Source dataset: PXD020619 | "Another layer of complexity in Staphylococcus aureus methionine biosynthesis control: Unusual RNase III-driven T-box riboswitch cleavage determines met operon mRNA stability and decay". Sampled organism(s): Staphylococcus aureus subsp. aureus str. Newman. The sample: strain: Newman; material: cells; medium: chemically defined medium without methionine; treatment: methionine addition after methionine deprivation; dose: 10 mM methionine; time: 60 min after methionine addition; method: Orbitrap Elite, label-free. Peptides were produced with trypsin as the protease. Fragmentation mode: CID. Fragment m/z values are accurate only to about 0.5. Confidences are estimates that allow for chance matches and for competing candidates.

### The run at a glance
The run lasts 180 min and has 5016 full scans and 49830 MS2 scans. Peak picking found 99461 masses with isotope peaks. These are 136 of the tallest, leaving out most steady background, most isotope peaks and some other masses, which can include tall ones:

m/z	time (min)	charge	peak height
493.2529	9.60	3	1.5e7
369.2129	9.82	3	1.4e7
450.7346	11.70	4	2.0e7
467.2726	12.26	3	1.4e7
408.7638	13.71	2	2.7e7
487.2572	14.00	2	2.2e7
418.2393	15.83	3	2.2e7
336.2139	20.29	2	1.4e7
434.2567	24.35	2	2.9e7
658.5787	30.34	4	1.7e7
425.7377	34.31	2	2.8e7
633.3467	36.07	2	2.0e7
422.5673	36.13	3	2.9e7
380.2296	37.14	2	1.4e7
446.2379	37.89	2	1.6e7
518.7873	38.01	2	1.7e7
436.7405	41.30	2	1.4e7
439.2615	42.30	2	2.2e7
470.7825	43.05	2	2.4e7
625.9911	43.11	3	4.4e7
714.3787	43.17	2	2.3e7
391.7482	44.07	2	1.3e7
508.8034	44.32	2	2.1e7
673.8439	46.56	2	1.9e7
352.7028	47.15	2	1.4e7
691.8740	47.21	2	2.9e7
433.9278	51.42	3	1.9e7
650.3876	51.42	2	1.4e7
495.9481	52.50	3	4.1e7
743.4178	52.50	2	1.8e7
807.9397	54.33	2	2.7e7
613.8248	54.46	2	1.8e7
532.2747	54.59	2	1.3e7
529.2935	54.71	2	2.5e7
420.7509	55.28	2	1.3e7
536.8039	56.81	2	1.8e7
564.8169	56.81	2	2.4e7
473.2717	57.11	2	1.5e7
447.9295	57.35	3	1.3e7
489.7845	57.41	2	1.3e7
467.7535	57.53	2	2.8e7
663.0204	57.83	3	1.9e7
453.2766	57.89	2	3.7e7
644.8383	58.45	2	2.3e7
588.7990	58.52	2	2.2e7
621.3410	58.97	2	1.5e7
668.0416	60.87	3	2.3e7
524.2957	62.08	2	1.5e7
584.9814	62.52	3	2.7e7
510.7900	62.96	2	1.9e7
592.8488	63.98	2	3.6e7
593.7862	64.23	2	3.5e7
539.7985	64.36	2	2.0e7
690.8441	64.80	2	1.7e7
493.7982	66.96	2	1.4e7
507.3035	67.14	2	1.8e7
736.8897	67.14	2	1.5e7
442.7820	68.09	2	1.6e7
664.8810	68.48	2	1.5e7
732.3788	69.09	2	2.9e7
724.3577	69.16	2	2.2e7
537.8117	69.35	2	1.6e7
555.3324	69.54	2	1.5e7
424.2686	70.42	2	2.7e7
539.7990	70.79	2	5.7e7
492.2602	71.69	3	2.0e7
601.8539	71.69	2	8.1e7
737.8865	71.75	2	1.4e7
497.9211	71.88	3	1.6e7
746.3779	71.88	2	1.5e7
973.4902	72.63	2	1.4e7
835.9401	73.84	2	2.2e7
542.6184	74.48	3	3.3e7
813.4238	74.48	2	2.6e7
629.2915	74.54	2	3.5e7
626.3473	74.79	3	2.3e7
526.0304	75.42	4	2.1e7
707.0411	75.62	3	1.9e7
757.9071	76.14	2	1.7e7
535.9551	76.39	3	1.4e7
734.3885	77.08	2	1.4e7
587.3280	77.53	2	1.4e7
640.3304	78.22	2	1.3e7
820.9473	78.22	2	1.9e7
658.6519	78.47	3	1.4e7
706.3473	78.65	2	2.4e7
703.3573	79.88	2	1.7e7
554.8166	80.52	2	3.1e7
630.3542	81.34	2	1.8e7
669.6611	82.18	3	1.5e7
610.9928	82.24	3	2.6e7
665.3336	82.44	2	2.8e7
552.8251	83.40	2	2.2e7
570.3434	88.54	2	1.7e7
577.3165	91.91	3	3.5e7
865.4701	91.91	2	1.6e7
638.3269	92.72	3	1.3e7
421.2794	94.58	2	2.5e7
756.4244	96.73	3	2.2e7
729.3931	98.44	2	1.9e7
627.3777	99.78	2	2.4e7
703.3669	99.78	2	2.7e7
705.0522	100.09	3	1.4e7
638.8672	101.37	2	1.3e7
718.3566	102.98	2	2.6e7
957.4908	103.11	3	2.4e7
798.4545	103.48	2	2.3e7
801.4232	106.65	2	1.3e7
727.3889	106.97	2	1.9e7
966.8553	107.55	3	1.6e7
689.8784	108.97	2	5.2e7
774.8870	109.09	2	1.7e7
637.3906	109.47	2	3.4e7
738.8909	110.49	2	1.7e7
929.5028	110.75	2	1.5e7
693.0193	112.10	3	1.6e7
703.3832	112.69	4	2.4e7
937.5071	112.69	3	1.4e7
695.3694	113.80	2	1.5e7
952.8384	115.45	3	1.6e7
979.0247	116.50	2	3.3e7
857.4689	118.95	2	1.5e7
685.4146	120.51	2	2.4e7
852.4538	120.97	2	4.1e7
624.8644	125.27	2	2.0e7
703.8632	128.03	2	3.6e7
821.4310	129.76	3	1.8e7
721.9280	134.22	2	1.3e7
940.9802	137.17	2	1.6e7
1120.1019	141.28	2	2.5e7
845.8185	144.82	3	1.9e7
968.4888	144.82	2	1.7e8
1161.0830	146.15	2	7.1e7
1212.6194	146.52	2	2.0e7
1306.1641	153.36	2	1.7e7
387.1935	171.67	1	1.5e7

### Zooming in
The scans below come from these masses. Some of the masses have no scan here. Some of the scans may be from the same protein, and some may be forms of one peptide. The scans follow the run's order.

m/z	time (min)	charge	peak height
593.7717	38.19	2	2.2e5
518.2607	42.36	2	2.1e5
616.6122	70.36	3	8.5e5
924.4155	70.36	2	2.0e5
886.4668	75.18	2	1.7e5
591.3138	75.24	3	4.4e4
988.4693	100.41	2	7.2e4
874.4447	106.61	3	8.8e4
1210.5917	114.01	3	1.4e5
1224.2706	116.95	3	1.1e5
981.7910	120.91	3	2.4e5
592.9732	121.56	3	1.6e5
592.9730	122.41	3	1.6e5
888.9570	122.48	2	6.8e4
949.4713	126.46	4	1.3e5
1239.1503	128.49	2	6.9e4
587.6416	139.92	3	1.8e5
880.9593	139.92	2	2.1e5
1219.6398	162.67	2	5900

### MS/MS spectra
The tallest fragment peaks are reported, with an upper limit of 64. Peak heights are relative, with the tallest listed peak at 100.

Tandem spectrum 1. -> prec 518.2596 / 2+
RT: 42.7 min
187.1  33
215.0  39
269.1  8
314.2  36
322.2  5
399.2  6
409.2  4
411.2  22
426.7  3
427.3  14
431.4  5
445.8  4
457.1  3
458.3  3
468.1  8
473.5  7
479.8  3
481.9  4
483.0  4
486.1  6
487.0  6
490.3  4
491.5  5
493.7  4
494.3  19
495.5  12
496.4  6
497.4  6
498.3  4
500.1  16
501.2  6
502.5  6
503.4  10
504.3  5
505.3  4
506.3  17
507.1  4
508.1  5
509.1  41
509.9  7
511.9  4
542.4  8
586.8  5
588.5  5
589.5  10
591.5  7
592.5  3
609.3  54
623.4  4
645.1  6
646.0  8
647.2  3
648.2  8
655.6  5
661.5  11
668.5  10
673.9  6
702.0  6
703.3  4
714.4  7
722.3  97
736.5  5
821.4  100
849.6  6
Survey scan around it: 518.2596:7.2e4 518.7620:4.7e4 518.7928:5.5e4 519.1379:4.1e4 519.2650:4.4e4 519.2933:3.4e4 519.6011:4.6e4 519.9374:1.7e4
Peak labels:
322.2 → y_2 +M(+15.99)R
494.3 → y_4 +GD
609.3 → y_5 +D
722.3 → y_6 +I
821.4 → y_7 +V
411.2 → y_7 2+
215.0 → b_2 +TL
314.2 → b_3 +V
427.3 → b_4 +I
542.4 → b_5 +D
714.4 → b_7 +GD
409.2 → b_4-H2O
187.1 → a_2
509.1 → parent-H2O 2+
Likeliest peptide: TLVIDGDM(+15.99)R
Certainty: 0.98
Alternatives: n/a
Protein: non-specific protein-tyrosine kinase (capB, A0A0H3K5M2)

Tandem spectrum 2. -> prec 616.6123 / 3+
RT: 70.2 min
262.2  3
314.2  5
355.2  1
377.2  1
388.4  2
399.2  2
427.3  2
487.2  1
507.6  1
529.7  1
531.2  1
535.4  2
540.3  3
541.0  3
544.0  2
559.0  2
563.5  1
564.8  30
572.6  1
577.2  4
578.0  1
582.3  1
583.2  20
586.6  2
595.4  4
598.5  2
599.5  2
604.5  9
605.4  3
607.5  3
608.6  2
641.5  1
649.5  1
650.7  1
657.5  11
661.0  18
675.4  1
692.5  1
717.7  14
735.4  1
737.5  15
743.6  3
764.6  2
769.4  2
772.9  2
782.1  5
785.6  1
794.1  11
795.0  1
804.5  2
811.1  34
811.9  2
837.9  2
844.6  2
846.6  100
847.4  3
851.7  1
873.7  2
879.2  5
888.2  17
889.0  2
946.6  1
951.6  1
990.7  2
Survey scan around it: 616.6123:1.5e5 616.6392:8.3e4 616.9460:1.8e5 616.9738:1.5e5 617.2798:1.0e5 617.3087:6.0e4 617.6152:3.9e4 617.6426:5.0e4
Peak labels:
804.5 → y_7
540.3 → y_9 2+ +C(+57.02)D
657.5 → y_11 2+ +PH
737.5 → y_12 2+ +C(+57.02)
811.1 → y_13 2+ +F
846.6 → y_14 2+ +A
564.8 → y_14 3+
794.1 → b_14 2+
Likeliest peptide: GVAFC(+57.02)PHC(+57.02)DGPLFENK
Certainty: 0.99
Alternatives: n/a
Protein: Alkyl hydroperoxide reductase subunit F (ahpF, P66012)

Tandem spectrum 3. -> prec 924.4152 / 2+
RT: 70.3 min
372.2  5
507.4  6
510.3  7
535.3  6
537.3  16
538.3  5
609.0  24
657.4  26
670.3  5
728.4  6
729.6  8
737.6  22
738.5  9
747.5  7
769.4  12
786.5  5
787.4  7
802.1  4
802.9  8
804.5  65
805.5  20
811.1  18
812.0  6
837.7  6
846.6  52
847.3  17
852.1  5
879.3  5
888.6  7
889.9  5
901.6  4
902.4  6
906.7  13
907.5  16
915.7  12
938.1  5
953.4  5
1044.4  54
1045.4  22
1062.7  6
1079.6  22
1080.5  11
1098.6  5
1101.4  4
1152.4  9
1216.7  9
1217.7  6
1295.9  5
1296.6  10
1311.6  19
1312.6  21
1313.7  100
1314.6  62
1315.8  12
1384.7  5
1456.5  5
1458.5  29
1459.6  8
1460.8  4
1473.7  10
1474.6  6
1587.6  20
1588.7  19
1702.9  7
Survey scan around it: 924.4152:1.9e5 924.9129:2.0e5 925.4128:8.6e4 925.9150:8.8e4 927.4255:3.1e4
The same neutral mass as scan 2, at another charge and at about the same time. Shared peaks include scan 2's y_7, y_11 2+, y_12 2+, y_13 2+ and y_14 2+.
Peak labels:
537.3 → y_4
747.5 → y_6 +PL
804.5 → y_7 +G
1079.6 → y_9 +C(+57.02)D
1216.7 → y_10 +H
609.0 → y_10 2+
1313.7 → y_11 +P
657.4 → y_11 2+
1473.7 → y_12 +C(+57.02)
737.6 → y_12 2+
811.1 → y_13 2+ +F
846.6 → y_14 2+ +A
535.3 → b_5
769.4 → b_7 +PH
1044.4 → b_9 +C(+57.02)D
1101.4 → b_10 +G
1311.6 → b_12 +PL
1587.6 → b_14 +FE
372.2 → y_3-H2O
786.5 → y_7-H2O
787.4 → y_7-NH3
902.4 → y_8-NH3
1296.6 → y_11-NH3
728.4 → y_12-H2O 2+
507.4 → a_5
915.7 → parent-H2O 2+
538.3 → y_4 isotope
805.5 → y_7 isotope
1045.4 → b_9 isotope
1080.5 → y_9 isotope
1217.7 → y_10 isotope
1314.6 → y_11 isotope
1474.6 → y_12 isotope
1588.7 → b_14 isotope
Likeliest peptide: GVAFC(+57.02)PHC(+57.02)DGPLFENK
Certainty: 0.99
Alternatives: n/a
Protein: Alkyl hydroperoxide reductase subunit F (ahpF, P66012)

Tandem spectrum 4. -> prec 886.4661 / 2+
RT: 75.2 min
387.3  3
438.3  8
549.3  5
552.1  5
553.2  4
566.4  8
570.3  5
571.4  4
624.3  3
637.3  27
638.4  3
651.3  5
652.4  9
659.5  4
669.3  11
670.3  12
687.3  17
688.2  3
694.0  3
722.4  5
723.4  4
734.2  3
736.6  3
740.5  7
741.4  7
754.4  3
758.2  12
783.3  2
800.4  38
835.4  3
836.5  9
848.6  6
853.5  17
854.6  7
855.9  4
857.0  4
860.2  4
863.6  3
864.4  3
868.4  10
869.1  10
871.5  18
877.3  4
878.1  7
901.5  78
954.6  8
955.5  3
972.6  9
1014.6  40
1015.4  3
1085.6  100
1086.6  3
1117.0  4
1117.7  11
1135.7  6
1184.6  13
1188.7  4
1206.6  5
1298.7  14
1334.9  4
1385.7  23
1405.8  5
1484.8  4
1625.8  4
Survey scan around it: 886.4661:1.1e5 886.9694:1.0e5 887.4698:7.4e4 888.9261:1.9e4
Peak labels:
438.3 → y_4
566.4 → y_5 +Q
637.3 → y_6 +A
800.4 → y_7 +Y
901.5 → y_8 +T
1014.6 → y_9 +I
1085.6 → y_10 +A
1184.6 → y_11 +V
1298.7 → y_12 +N
1385.7 → y_13 +S
1484.8 → y_14 +V
387.3 → b_4
687.3 → b_7 +SNV
871.5 → b_9 +AI
972.6 → b_10 +T
1135.7 → b_11 +Y
1206.6 → b_12 +A
1405.8 → b_14 +QA
1625.8 → b_16 +GY
549.3 → y_5-NH3
783.3 → y_7-NH3
570.3 → b_6-H2O
669.3 → b_7-H2O
670.3 → b_7-NH3
740.5 → b_8-H2O
741.4 → b_8-NH3
853.5 → b_9-H2O
954.6 → b_10-H2O
1117.7 → b_11-H2O
1188.7 → b_12-H2O
659.5 → a_7
638.4 → y_6 isotope
688.2 → b_7 isotope
854.6 → b_9-H2O isotope
1015.4 → y_9 isotope
1086.6 → y_10 isotope
Likeliest peptide: STVVSNVAITYAQAGYK
Certainty: 0.99
Alternatives: n/a
Protein: non-specific protein-tyrosine kinase (capB, A0A0H3K5M2)

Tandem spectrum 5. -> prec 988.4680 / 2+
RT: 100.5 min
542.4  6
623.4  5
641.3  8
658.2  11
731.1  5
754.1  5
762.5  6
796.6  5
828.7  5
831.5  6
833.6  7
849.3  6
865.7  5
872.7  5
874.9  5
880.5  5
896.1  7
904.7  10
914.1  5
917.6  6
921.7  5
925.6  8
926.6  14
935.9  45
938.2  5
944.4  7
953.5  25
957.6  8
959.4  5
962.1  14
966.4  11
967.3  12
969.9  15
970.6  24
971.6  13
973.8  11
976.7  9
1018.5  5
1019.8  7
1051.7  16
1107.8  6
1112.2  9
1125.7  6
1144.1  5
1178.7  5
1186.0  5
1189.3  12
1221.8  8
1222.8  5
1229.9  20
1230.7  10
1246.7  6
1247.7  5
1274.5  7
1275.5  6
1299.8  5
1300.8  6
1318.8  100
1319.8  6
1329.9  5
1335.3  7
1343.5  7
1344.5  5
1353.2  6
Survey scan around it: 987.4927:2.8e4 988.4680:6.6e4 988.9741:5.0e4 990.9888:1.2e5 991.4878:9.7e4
Peak labels:
762.5 → y_7
833.6 → y_8 +A
904.7 → y_9 +A
1051.7 → y_10 +F
1221.8 → y_12 +GI
1318.8 → y_13 +P
658.2 → b_6
925.6 → b_9 +PGI
1300.8 → y_13-H2O
542.4 → b_5-NH3
641.3 → b_6-NH3
1125.7 → b_11-H2O
1222.8 → y_12 isotope
1319.8 → y_13 isotope
Likeliest peptide: NNN(+0.98)TNVPGIFAAGDVTDQK
Certainty: 0.20
Alternatives: NN(+0.98)NTNVPGIFAAGDVTDQK (confidence 0.15); N(+0.98)NNTNVPGIFAAGDVTDQK (confidence 0.15); NNNTN(+0.98)VPGIFAAGDVTDQK (confidence 0.15)
Protein: Alkyl hydroperoxide reductase subunit F (ahpF, P66012), if the peptide is right

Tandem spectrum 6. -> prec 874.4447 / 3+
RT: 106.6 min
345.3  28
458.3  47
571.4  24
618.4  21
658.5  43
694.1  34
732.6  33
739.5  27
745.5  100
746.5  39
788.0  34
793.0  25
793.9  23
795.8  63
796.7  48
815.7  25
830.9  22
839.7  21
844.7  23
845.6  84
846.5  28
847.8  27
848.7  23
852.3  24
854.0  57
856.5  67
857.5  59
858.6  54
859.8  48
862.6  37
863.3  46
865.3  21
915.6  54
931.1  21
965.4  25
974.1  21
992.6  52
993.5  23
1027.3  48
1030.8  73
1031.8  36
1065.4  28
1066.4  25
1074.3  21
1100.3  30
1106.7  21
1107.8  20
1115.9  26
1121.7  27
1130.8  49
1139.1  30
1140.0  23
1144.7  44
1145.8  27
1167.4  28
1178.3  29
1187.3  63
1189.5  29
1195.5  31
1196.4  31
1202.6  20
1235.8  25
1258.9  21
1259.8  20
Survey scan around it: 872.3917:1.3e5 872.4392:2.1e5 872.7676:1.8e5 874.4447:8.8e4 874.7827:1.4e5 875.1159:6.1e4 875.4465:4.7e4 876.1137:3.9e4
Peak labels:
345.3 → y_3 +IGR
458.3 → y_4 +I
571.4 → y_5 +L
658.5 → y_6 +S
745.5 → y_7 +S
858.6 → y_8 +L
915.6 → y_9 +G
1030.8 → y_10 +N(+0.98)
1144.7 → y_11 +N
1258.9 → y_12 +N
694.1 → y_13 2+ +Q
815.7 → y_15 2+ +NE
1027.3 → y_18 2+ +YIF
732.6 → b_6
845.6 → b_7 +I
992.6 → b_8 +F
1106.7 → b_9 +N
1235.8 → b_10 +E
618.4 → b_10 2+
739.5 → b_12 2+ +QN
854.0 → b_14 2+ +NN(+0.98)
1195.5 → b_21 2+
1139.1 → b_20 2+ or y_20-H2O 2+
746.5 → y_7 isotope
846.5 → b_7 isotope
993.5 → b_8 isotope
1031.8 → y_10 isotope
1145.8 → y_11 isotope
1259.8 → y_12 isotope
Likeliest peptide: KPTQNYIFNEQNNN(+0.98)GLSSLIIGR
Certainty: 0.95
Alternatives: n/a
Protein: non-specific protein-tyrosine kinase (capB, A0A0H3K5M2)

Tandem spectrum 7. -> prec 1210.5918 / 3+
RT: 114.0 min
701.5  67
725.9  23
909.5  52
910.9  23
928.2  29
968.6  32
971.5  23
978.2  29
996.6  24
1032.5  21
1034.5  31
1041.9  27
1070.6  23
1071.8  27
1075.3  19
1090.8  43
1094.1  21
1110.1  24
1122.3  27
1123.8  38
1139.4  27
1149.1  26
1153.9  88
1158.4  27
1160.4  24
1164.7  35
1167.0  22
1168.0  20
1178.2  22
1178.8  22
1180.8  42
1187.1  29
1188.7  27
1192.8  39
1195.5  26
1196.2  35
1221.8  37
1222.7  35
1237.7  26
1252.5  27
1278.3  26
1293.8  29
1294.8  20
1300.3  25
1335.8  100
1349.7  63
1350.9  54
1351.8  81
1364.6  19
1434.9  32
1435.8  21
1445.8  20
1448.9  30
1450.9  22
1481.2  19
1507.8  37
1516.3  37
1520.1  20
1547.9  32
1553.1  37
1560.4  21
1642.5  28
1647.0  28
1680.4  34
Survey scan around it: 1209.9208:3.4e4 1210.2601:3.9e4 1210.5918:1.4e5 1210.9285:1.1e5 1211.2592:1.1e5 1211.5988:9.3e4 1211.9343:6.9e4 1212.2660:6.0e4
Peak labels: no ion series assigned
Likeliest peptide: no confident match

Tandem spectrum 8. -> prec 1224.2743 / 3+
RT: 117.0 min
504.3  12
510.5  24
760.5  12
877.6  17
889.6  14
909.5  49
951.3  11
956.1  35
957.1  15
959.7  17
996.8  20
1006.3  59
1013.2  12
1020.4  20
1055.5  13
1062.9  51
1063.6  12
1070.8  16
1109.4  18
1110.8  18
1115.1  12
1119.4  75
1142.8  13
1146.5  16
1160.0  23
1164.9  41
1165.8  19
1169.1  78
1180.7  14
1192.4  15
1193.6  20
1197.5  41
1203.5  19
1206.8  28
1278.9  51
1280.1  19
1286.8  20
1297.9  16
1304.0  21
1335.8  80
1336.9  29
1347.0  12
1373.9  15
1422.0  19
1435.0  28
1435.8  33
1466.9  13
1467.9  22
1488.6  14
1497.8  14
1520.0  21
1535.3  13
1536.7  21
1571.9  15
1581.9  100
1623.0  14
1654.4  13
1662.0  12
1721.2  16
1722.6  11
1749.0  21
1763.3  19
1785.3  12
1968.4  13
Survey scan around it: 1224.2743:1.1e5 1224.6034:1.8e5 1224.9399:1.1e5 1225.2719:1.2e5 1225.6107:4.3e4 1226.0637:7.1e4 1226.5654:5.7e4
Peak labels:
510.5 → y_4
909.5 → y_9
996.8 → y_10 +S
1164.9 → y_12 +PA
1278.9 → y_14 +GG
1335.8 → y_15 +G
1435.0 → y_16 +V
1535.3 → y_30 2+
1722.6 → y_34 2+
760.5 → b_8
889.6 → b_9 +E
1536.7 → b_14
1006.3 → b_18 2+
1062.9 → b_19 2+ +L
1119.4 → b_20 2+ +I
1169.1 → b_21 2+ +V
1197.5 → b_22 2+ +G
1749.0 → b_35 2+
1160.0 → b_21-H2O 2+
1165.8 → y_12 isotope
1336.9 → y_15 isotope
Likeliest peptide: (+57.02)-LGSTADASEFENKEPYDVLIVGGGPASGSAAIYTAR
Certainty: 0.25
Alternatives: n/a
Protein: Alkyl hydroperoxide reductase subunit F (ahpF, P66012), if the peptide is right

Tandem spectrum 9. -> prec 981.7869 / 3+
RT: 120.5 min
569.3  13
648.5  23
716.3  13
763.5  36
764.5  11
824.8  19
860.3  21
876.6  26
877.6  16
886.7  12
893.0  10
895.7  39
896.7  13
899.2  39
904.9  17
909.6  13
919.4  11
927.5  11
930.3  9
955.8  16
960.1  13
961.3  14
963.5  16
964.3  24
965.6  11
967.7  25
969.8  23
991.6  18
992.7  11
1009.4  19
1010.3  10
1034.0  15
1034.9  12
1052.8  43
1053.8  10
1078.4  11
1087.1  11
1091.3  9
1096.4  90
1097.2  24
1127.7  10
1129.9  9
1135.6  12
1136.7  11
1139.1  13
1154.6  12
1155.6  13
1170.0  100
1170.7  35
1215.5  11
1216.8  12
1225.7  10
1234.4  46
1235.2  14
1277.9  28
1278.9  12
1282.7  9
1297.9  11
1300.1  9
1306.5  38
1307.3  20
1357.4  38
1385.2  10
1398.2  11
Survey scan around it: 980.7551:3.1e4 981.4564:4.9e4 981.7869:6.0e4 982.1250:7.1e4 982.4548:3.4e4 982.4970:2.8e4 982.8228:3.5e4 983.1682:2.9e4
Peak labels:
648.5 → y_6
763.5 → y_7 +D
876.6 → y_8 +I
991.6 → y_9 +D
1154.6 → y_10 +Y
1052.8 → y_19 2+
1096.4 → y_20 2+ +S
1170.0 → y_21 2+ +F
1234.4 → y_22 2+ +E
1306.5 → y_24 2+ +GS
1357.4 → y_25 2+ +T
895.7 → b_17 2+
1091.3 → b_20 2+ +YDI
1300.1 → b_24 2+
1385.2 → b_26 2+ +GI
1135.6 → b_11-H2O
764.5 → y_7 isotope
877.6 → y_8 isotope
992.7 → y_9 isotope
1136.7 → b_11-H2O isotope
Likeliest peptide: ETTGSEFSSNLAAHIDQ(+0.98)YDIDAMTGIR
Certainty: 0.70
Alternatives: ETTGSEFSSN(+0.98)LAAHIDQYDIDAMTGIR (confidence 0.10)
Protein: Alkyl hydroperoxide reductase subunit F (ahpF, P66012), if the peptide is right

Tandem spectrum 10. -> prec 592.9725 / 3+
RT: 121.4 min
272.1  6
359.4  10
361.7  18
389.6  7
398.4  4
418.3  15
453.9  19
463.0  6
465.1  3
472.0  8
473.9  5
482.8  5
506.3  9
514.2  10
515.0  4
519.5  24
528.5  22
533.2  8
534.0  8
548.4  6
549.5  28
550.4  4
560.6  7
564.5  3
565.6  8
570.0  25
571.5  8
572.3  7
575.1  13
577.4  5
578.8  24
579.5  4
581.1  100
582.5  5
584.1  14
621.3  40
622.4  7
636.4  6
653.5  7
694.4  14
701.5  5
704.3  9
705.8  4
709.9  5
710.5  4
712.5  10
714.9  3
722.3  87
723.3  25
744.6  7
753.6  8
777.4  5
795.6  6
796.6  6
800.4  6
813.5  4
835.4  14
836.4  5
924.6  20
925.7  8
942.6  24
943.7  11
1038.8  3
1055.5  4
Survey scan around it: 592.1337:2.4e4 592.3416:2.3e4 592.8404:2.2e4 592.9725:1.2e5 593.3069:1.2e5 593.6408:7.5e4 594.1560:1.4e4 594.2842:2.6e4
Peak labels:
272.1 → y_2 +PR
359.4 → y_3 +S
506.3 → y_4 +M(+15.99)
621.3 → y_5 +D
722.3 → y_6 +T
361.7 → y_6 2+
835.4 → y_7 +I
418.3 → y_7 2+
482.8 → y_8 2+ +E
533.2 → y_9 2+ +T
712.5 → b_6
813.5 → b_7 +T
942.6 → b_8 +E
472.0 → b_8 2+
528.5 → b_9 2+ +I
578.8 → b_10 2+ +T
636.4 → b_11 2+ +D
709.9 → b_12 2+ +M(+15.99)
753.6 → b_13 2+ +S
694.4 → b_6-H2O
924.6 → b_8-H2O
519.5 → b_9-H2O 2+
570.0 → b_10-H2O 2+
704.3 → y_6-H2O or y_12 2+
622.4 → y_5 isotope
723.3 → y_6 isotope
836.4 → y_7 isotope
925.7 → b_8-H2O isotope
943.7 → b_8 isotope
Likeliest peptide: ELKDLLTEITDM(+15.99)SPR
Certainty: 0.99
Alternatives: n/a
Protein: a variant or close relative of Alkyl hydroperoxide reductase subunit F (ahpF, P66012)

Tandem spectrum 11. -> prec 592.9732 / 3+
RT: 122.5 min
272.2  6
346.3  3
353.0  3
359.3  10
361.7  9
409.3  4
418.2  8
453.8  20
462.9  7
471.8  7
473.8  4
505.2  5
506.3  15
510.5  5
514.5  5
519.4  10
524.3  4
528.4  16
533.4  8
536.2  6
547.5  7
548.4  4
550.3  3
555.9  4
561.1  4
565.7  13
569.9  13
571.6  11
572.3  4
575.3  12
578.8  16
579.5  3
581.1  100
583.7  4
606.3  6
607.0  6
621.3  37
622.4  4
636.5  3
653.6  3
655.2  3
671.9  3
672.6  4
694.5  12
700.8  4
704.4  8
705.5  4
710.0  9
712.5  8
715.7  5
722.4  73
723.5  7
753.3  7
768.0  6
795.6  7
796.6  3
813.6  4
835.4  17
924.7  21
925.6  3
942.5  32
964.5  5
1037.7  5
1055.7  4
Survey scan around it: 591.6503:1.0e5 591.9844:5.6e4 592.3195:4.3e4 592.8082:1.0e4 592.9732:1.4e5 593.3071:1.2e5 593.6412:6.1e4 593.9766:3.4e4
Same precursor as scan 10. The peaks in common include scan 10's y_3, y_4, y_5, y_6, y_6 2+, y_7, y_7 2+ and y_9 2+.
Peak labels:
272.2 → y_2 +PR
359.3 → y_3 +S
506.3 → y_4 +M(+15.99)
621.3 → y_5 +D
722.4 → y_6 +T
361.7 → y_6 2+
835.4 → y_7 +I
418.2 → y_7 2+
964.5 → y_8 +E
533.4 → y_9 2+ +T
768.0 → y_13 2+
712.5 → b_6
813.6 → b_7 +T
942.5 → b_8 +E
1055.7 → b_9 +I
528.4 → b_9 2+
578.8 → b_10 2+ +T
636.5 → b_11 2+ +D
710.0 → b_12 2+ +M(+15.99)
581.1 → y_10-H2O 2+
694.5 → b_6-H2O
924.7 → b_8-H2O
519.4 → b_9-H2O 2+
569.9 → b_10-H2O 2+
622.4 → y_5 isotope
723.5 → y_6 isotope
925.6 → b_8-H2O isotope
Likeliest peptide: ELKDLLTEITDM(+15.99)SPR
Certainty: 0.99
Alternatives: n/a
Protein: a variant or close relative of Alkyl hydroperoxide reductase subunit F (ahpF, P66012)

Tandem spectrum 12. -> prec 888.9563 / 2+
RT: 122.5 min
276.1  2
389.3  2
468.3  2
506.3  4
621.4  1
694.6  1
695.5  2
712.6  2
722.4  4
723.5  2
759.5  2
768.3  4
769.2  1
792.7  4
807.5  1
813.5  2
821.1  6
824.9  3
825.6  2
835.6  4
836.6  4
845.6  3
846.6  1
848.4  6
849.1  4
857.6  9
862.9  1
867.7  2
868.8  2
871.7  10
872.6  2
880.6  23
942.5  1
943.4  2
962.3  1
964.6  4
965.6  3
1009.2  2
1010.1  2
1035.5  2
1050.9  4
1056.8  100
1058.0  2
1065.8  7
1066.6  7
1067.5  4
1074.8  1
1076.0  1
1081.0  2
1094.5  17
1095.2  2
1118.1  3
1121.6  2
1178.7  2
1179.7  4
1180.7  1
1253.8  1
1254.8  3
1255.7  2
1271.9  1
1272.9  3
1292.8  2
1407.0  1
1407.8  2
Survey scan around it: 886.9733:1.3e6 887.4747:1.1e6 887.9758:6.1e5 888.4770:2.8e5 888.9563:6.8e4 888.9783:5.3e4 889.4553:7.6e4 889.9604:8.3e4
Same neutral mass as scan 11, in a different charge state and at about the same time. Recurring here: that scan's b_6, y_4, y_6, y_7, y_8 and y_13 2+.
Peak labels:
506.3 → y_4
722.4 → y_6 +TD
835.6 → y_7 +I
964.6 → y_8 +E
1065.8 → y_9 +T
768.3 → y_13 2+
712.6 → b_6
1254.8 → b_11-NH3
723.5 → y_6 isotope
1255.7 → b_11-NH3 isotope
Likeliest peptide: ELKDLLTEITDM(+15.99)SPR
Certainty: 0.99
Alternatives: n/a
Protein: a variant or close relative of Alkyl hydroperoxide reductase subunit F (ahpF, P66012)

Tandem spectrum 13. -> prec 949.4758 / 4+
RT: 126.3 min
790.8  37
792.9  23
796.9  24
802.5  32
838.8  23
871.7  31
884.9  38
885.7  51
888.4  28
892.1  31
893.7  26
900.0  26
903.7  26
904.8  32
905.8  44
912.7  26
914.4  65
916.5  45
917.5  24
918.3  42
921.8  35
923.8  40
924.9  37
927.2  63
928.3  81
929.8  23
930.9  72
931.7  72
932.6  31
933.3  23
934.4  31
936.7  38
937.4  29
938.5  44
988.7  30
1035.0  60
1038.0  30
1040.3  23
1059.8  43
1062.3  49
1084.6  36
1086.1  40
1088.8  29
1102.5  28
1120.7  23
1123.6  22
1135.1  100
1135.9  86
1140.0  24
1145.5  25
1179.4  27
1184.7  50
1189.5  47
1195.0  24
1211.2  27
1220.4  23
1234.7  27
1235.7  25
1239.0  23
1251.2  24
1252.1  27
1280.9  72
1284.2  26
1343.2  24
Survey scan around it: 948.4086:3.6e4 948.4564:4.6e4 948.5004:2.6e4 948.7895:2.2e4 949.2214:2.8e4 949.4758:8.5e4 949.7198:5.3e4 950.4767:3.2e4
Peak labels: no ion series assigned
Likeliest peptide: none found

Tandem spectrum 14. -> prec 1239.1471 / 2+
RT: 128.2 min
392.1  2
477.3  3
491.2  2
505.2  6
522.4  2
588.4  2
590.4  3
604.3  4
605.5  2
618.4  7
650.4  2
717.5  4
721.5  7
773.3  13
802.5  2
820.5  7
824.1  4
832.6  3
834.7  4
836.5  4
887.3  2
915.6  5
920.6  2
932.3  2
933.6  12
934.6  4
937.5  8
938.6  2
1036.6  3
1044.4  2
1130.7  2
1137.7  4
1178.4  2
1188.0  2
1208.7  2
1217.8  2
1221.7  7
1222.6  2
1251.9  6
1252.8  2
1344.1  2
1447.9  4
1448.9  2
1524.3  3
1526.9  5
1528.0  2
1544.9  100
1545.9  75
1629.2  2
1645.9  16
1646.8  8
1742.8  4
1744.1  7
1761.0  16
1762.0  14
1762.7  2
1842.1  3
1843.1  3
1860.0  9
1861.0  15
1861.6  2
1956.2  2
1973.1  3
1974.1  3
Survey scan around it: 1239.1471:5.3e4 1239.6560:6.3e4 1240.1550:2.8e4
Peak labels:
522.4 → y_4
650.4 → y_5 +Q
721.5 → y_6 +A
836.5 → y_7 +D
937.5 → y_8 +T
1036.6 → y_9 +V
1137.7 → y_10 +T
1251.9 → y_11 +N
1447.9 → y_13 +PV
1544.9 → y_14 +P
773.3 → y_14 2+
1645.9 → y_15 +T
1761.0 → y_16 +D
1860.0 → y_17 +V
1973.1 → y_18 +I
618.4 → b_5
717.5 → b_6 +V
832.6 → b_7 +D
933.6 → b_8 +T
1526.9 → y_14-H2O
1744.1 → y_16-NH3
1842.1 → y_17-H2O
915.6 → b_8-H2O
1208.7 → b_11-H2O
477.3 → a_4
590.4 → a_5
934.6 → b_8 isotope
938.6 → y_8 isotope
1252.8 → y_11 isotope
1448.9 → y_13 isotope
1528.0 → y_14-H2O isotope
1545.9 → y_14 isotope
1646.8 → y_15 isotope
1762.0 → y_16 isotope
1843.1 → y_17-H2O isotope
1974.1 → y_18 isotope
Likeliest peptide: YDIIIVDTPPVNTVTDAQLYAR
Certainty: 0.99
Alternatives: n/a
Protein: non-specific protein-tyrosine kinase (capB, A0A0H3K5M2)

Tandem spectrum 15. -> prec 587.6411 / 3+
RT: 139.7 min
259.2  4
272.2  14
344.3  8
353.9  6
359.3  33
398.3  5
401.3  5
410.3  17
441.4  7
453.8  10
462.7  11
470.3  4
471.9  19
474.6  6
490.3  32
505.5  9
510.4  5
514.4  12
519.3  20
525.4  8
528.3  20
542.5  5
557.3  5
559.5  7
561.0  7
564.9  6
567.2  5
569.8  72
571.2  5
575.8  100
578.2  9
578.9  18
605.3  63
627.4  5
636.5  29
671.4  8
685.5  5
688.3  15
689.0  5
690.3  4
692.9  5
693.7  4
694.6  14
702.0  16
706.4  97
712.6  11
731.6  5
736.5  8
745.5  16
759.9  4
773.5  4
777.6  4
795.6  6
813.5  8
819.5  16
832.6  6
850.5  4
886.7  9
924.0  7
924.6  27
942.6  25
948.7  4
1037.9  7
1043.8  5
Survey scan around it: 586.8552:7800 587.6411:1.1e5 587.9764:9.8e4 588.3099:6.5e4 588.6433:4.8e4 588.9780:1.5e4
Compared with scan 10, the neutral mass is about 15.99 Da lighter. Recurring here: scan 10's b_7, b_8, b_8 2+, b_9 2+, b_10 2+, b_11 2+, y_2 and y_3. Moved by the same mass, divided by the ion's charge: that scan's b_12 2+ to 702.0, b_13 2+ to 745.5, y_4 to 490.3, y_5 to 605.3, y_6 to 706.4.
Peak labels:
272.2 → y_2 +PR
359.3 → y_3 +S
490.3 → y_4 +M
605.3 → y_5 +D
706.4 → y_6 +T
819.5 → y_7 +I
410.3 → y_7 2+
948.7 → y_8 +E
525.4 → y_9 2+ +T
759.9 → y_13 2+
712.6 → b_6
813.5 → b_7 +T
942.6 → b_8 +E
471.9 → b_8 2+
528.3 → b_9 2+ +I
578.9 → b_10 2+ +T
636.5 → b_11 2+ +D
702.0 → b_12 2+ +M
745.5 → b_13 2+ +S
694.6 → b_6-H2O
795.6 → b_7-H2O
924.6 → b_8-H2O
519.3 → b_9-H2O 2+
736.5 → b_13-H2O 2+
Likeliest peptide: ELKDLLTEITDMSPR
Certainty: 0.99
Alternatives: n/a
Protein: a variant or close relative of Alkyl hydroperoxide reductase subunit F (ahpF, P66012)

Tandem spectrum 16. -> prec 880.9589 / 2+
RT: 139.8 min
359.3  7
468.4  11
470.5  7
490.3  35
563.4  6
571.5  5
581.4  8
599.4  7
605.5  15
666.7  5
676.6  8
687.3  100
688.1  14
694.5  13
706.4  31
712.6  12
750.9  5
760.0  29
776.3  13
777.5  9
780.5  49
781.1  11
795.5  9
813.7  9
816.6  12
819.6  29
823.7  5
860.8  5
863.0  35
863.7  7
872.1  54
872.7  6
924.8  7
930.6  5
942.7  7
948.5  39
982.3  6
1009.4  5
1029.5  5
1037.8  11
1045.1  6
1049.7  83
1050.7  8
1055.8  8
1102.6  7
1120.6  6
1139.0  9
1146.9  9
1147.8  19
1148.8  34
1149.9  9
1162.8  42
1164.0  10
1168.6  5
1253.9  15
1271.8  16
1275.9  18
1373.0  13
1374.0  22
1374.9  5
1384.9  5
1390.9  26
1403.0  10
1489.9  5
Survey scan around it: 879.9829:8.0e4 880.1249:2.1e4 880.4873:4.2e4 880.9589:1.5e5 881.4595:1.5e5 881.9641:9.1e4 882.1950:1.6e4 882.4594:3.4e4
The same neutral mass as scan 15, in a different charge state and at about the same time. Recurring here: scan 15's b_8, y_3, y_4, y_5, y_6, y_7, y_8 and y_13 2+.
Peak labels:
359.3 → y_3 +SPR
490.3 → y_4 +M
605.5 → y_5 +D
706.4 → y_6 +T
819.6 → y_7 +I
948.5 → y_8 +E
1049.7 → y_9 +T
1162.8 → y_10 +L
1275.9 → y_11 +L
1390.9 → y_12 +D
760.0 → y_13 2+ +K
816.6 → y_14 2+ +L
599.4 → b_5
712.6 → b_6 +L
813.7 → b_7 +T
942.7 → b_8 +E
1055.8 → b_9 +I
1271.8 → b_11 +TD
1403.0 → b_12 +M
1489.9 → b_13 +S
930.6 → y_8-H2O
468.4 → b_4-H2O
581.4 → b_5-H2O
694.5 → b_6-H2O
795.5 → b_7-H2O
1037.8 → b_9-H2O
1253.9 → b_11-H2O
1384.9 → b_12-H2O
571.5 → a_5
872.1 → parent-H2O 2+
1050.7 → y_9 isotope
Likeliest peptide: ELKDLLTEITDMSPR
Certainty: 0.99
Alternatives: n/a
Protein: a variant or close relative of Alkyl hydroperoxide reductase subunit F (ahpF, P66012)

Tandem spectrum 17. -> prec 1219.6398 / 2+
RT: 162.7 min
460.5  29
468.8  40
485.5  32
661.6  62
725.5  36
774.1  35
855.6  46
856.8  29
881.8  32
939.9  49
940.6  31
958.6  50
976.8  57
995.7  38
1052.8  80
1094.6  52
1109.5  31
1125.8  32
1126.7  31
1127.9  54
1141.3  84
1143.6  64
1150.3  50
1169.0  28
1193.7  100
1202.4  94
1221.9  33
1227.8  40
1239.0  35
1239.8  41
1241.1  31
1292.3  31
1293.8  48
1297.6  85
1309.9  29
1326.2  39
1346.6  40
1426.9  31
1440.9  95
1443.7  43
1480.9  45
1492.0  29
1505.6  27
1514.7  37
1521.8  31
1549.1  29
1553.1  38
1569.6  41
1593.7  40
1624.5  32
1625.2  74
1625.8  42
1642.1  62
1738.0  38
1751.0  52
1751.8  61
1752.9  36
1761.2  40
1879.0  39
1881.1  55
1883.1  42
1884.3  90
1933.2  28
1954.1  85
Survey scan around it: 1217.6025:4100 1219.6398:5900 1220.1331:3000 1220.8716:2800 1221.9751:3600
Peak labels:
940.6 → y_7
1125.8 → y_9 +NA
1309.9 → y_11 +AL
1751.0 → y_17
Likeliest peptide: QIIISMGAGANAALNAFDYIIRN picked at isotope +2
Certainty: 0.55
Alternatives: n/a
Protein: Alkyl hydroperoxide reductase subunit F (ahpF, P66012), if the peptide is right

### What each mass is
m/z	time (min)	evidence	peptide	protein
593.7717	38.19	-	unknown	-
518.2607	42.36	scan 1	TLVIDGDM(+15.99)R	capB
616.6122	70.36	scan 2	GVAFC(+57.02)PHC(+57.02)DGPLFENK	ahpF
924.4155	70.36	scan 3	GVAFC(+57.02)PHC(+57.02)DGPLFENK	ahpF
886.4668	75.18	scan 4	STVVSNVAITYAQAGYK	capB
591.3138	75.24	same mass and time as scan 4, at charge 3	STVVSNVAITYAQAGYK	capB
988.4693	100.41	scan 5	NNN(+0.98)TNVPGIFAAGDVTDQK (only a guess)	ahpF, if the peptide is right
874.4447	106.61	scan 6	KPTQNYIFNEQNNN(+0.98)GLSSLIIGR	capB
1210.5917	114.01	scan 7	unknown	-
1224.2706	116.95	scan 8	(+57.02)-LGSTADASEFENKEPYDVLIVGGGPASGSAAIYTAR (only a guess)	ahpF, if the peptide is right
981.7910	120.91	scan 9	ETTGSEFSSNLAAHIDQ(+0.98)YDIDAMTGIR (uncertain)	ahpF, if the peptide is right
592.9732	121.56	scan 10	ELKDLLTEITDM(+15.99)SPR	a variant or close relative of ahpF
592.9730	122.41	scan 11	ELKDLLTEITDM(+15.99)SPR	a variant or close relative of ahpF
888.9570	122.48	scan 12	ELKDLLTEITDM(+15.99)SPR	a variant or close relative of ahpF
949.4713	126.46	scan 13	unknown	-
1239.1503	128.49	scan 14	YDIIIVDTPPVNTVTDAQLYAR	capB
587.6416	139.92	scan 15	ELKDLLTEITDMSPR	a variant or close relative of ahpF
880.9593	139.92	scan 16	ELKDLLTEITDMSPR	a variant or close relative of ahpF
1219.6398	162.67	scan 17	QIIISMGAGANAALNAFDYIIRN picked at isotope +2 (uncertain)	ahpF, if the peptide is right

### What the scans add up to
- Scans 1, 4, 6 and 14: 4 peptides of non-specific protein-tyrosine kinase (capB, A0A0H3K5M2). These scans cover residues 59-107 and 154-175 of its 231 residues.
- Scans 2, 3, 10, 11, 12, 15 and 16: 2 peptides of Alkyl hydroperoxide reductase subunit F (ahpF, P66012) or of its close relatives. Scans 5, 8, 9 and 17 may belong here too.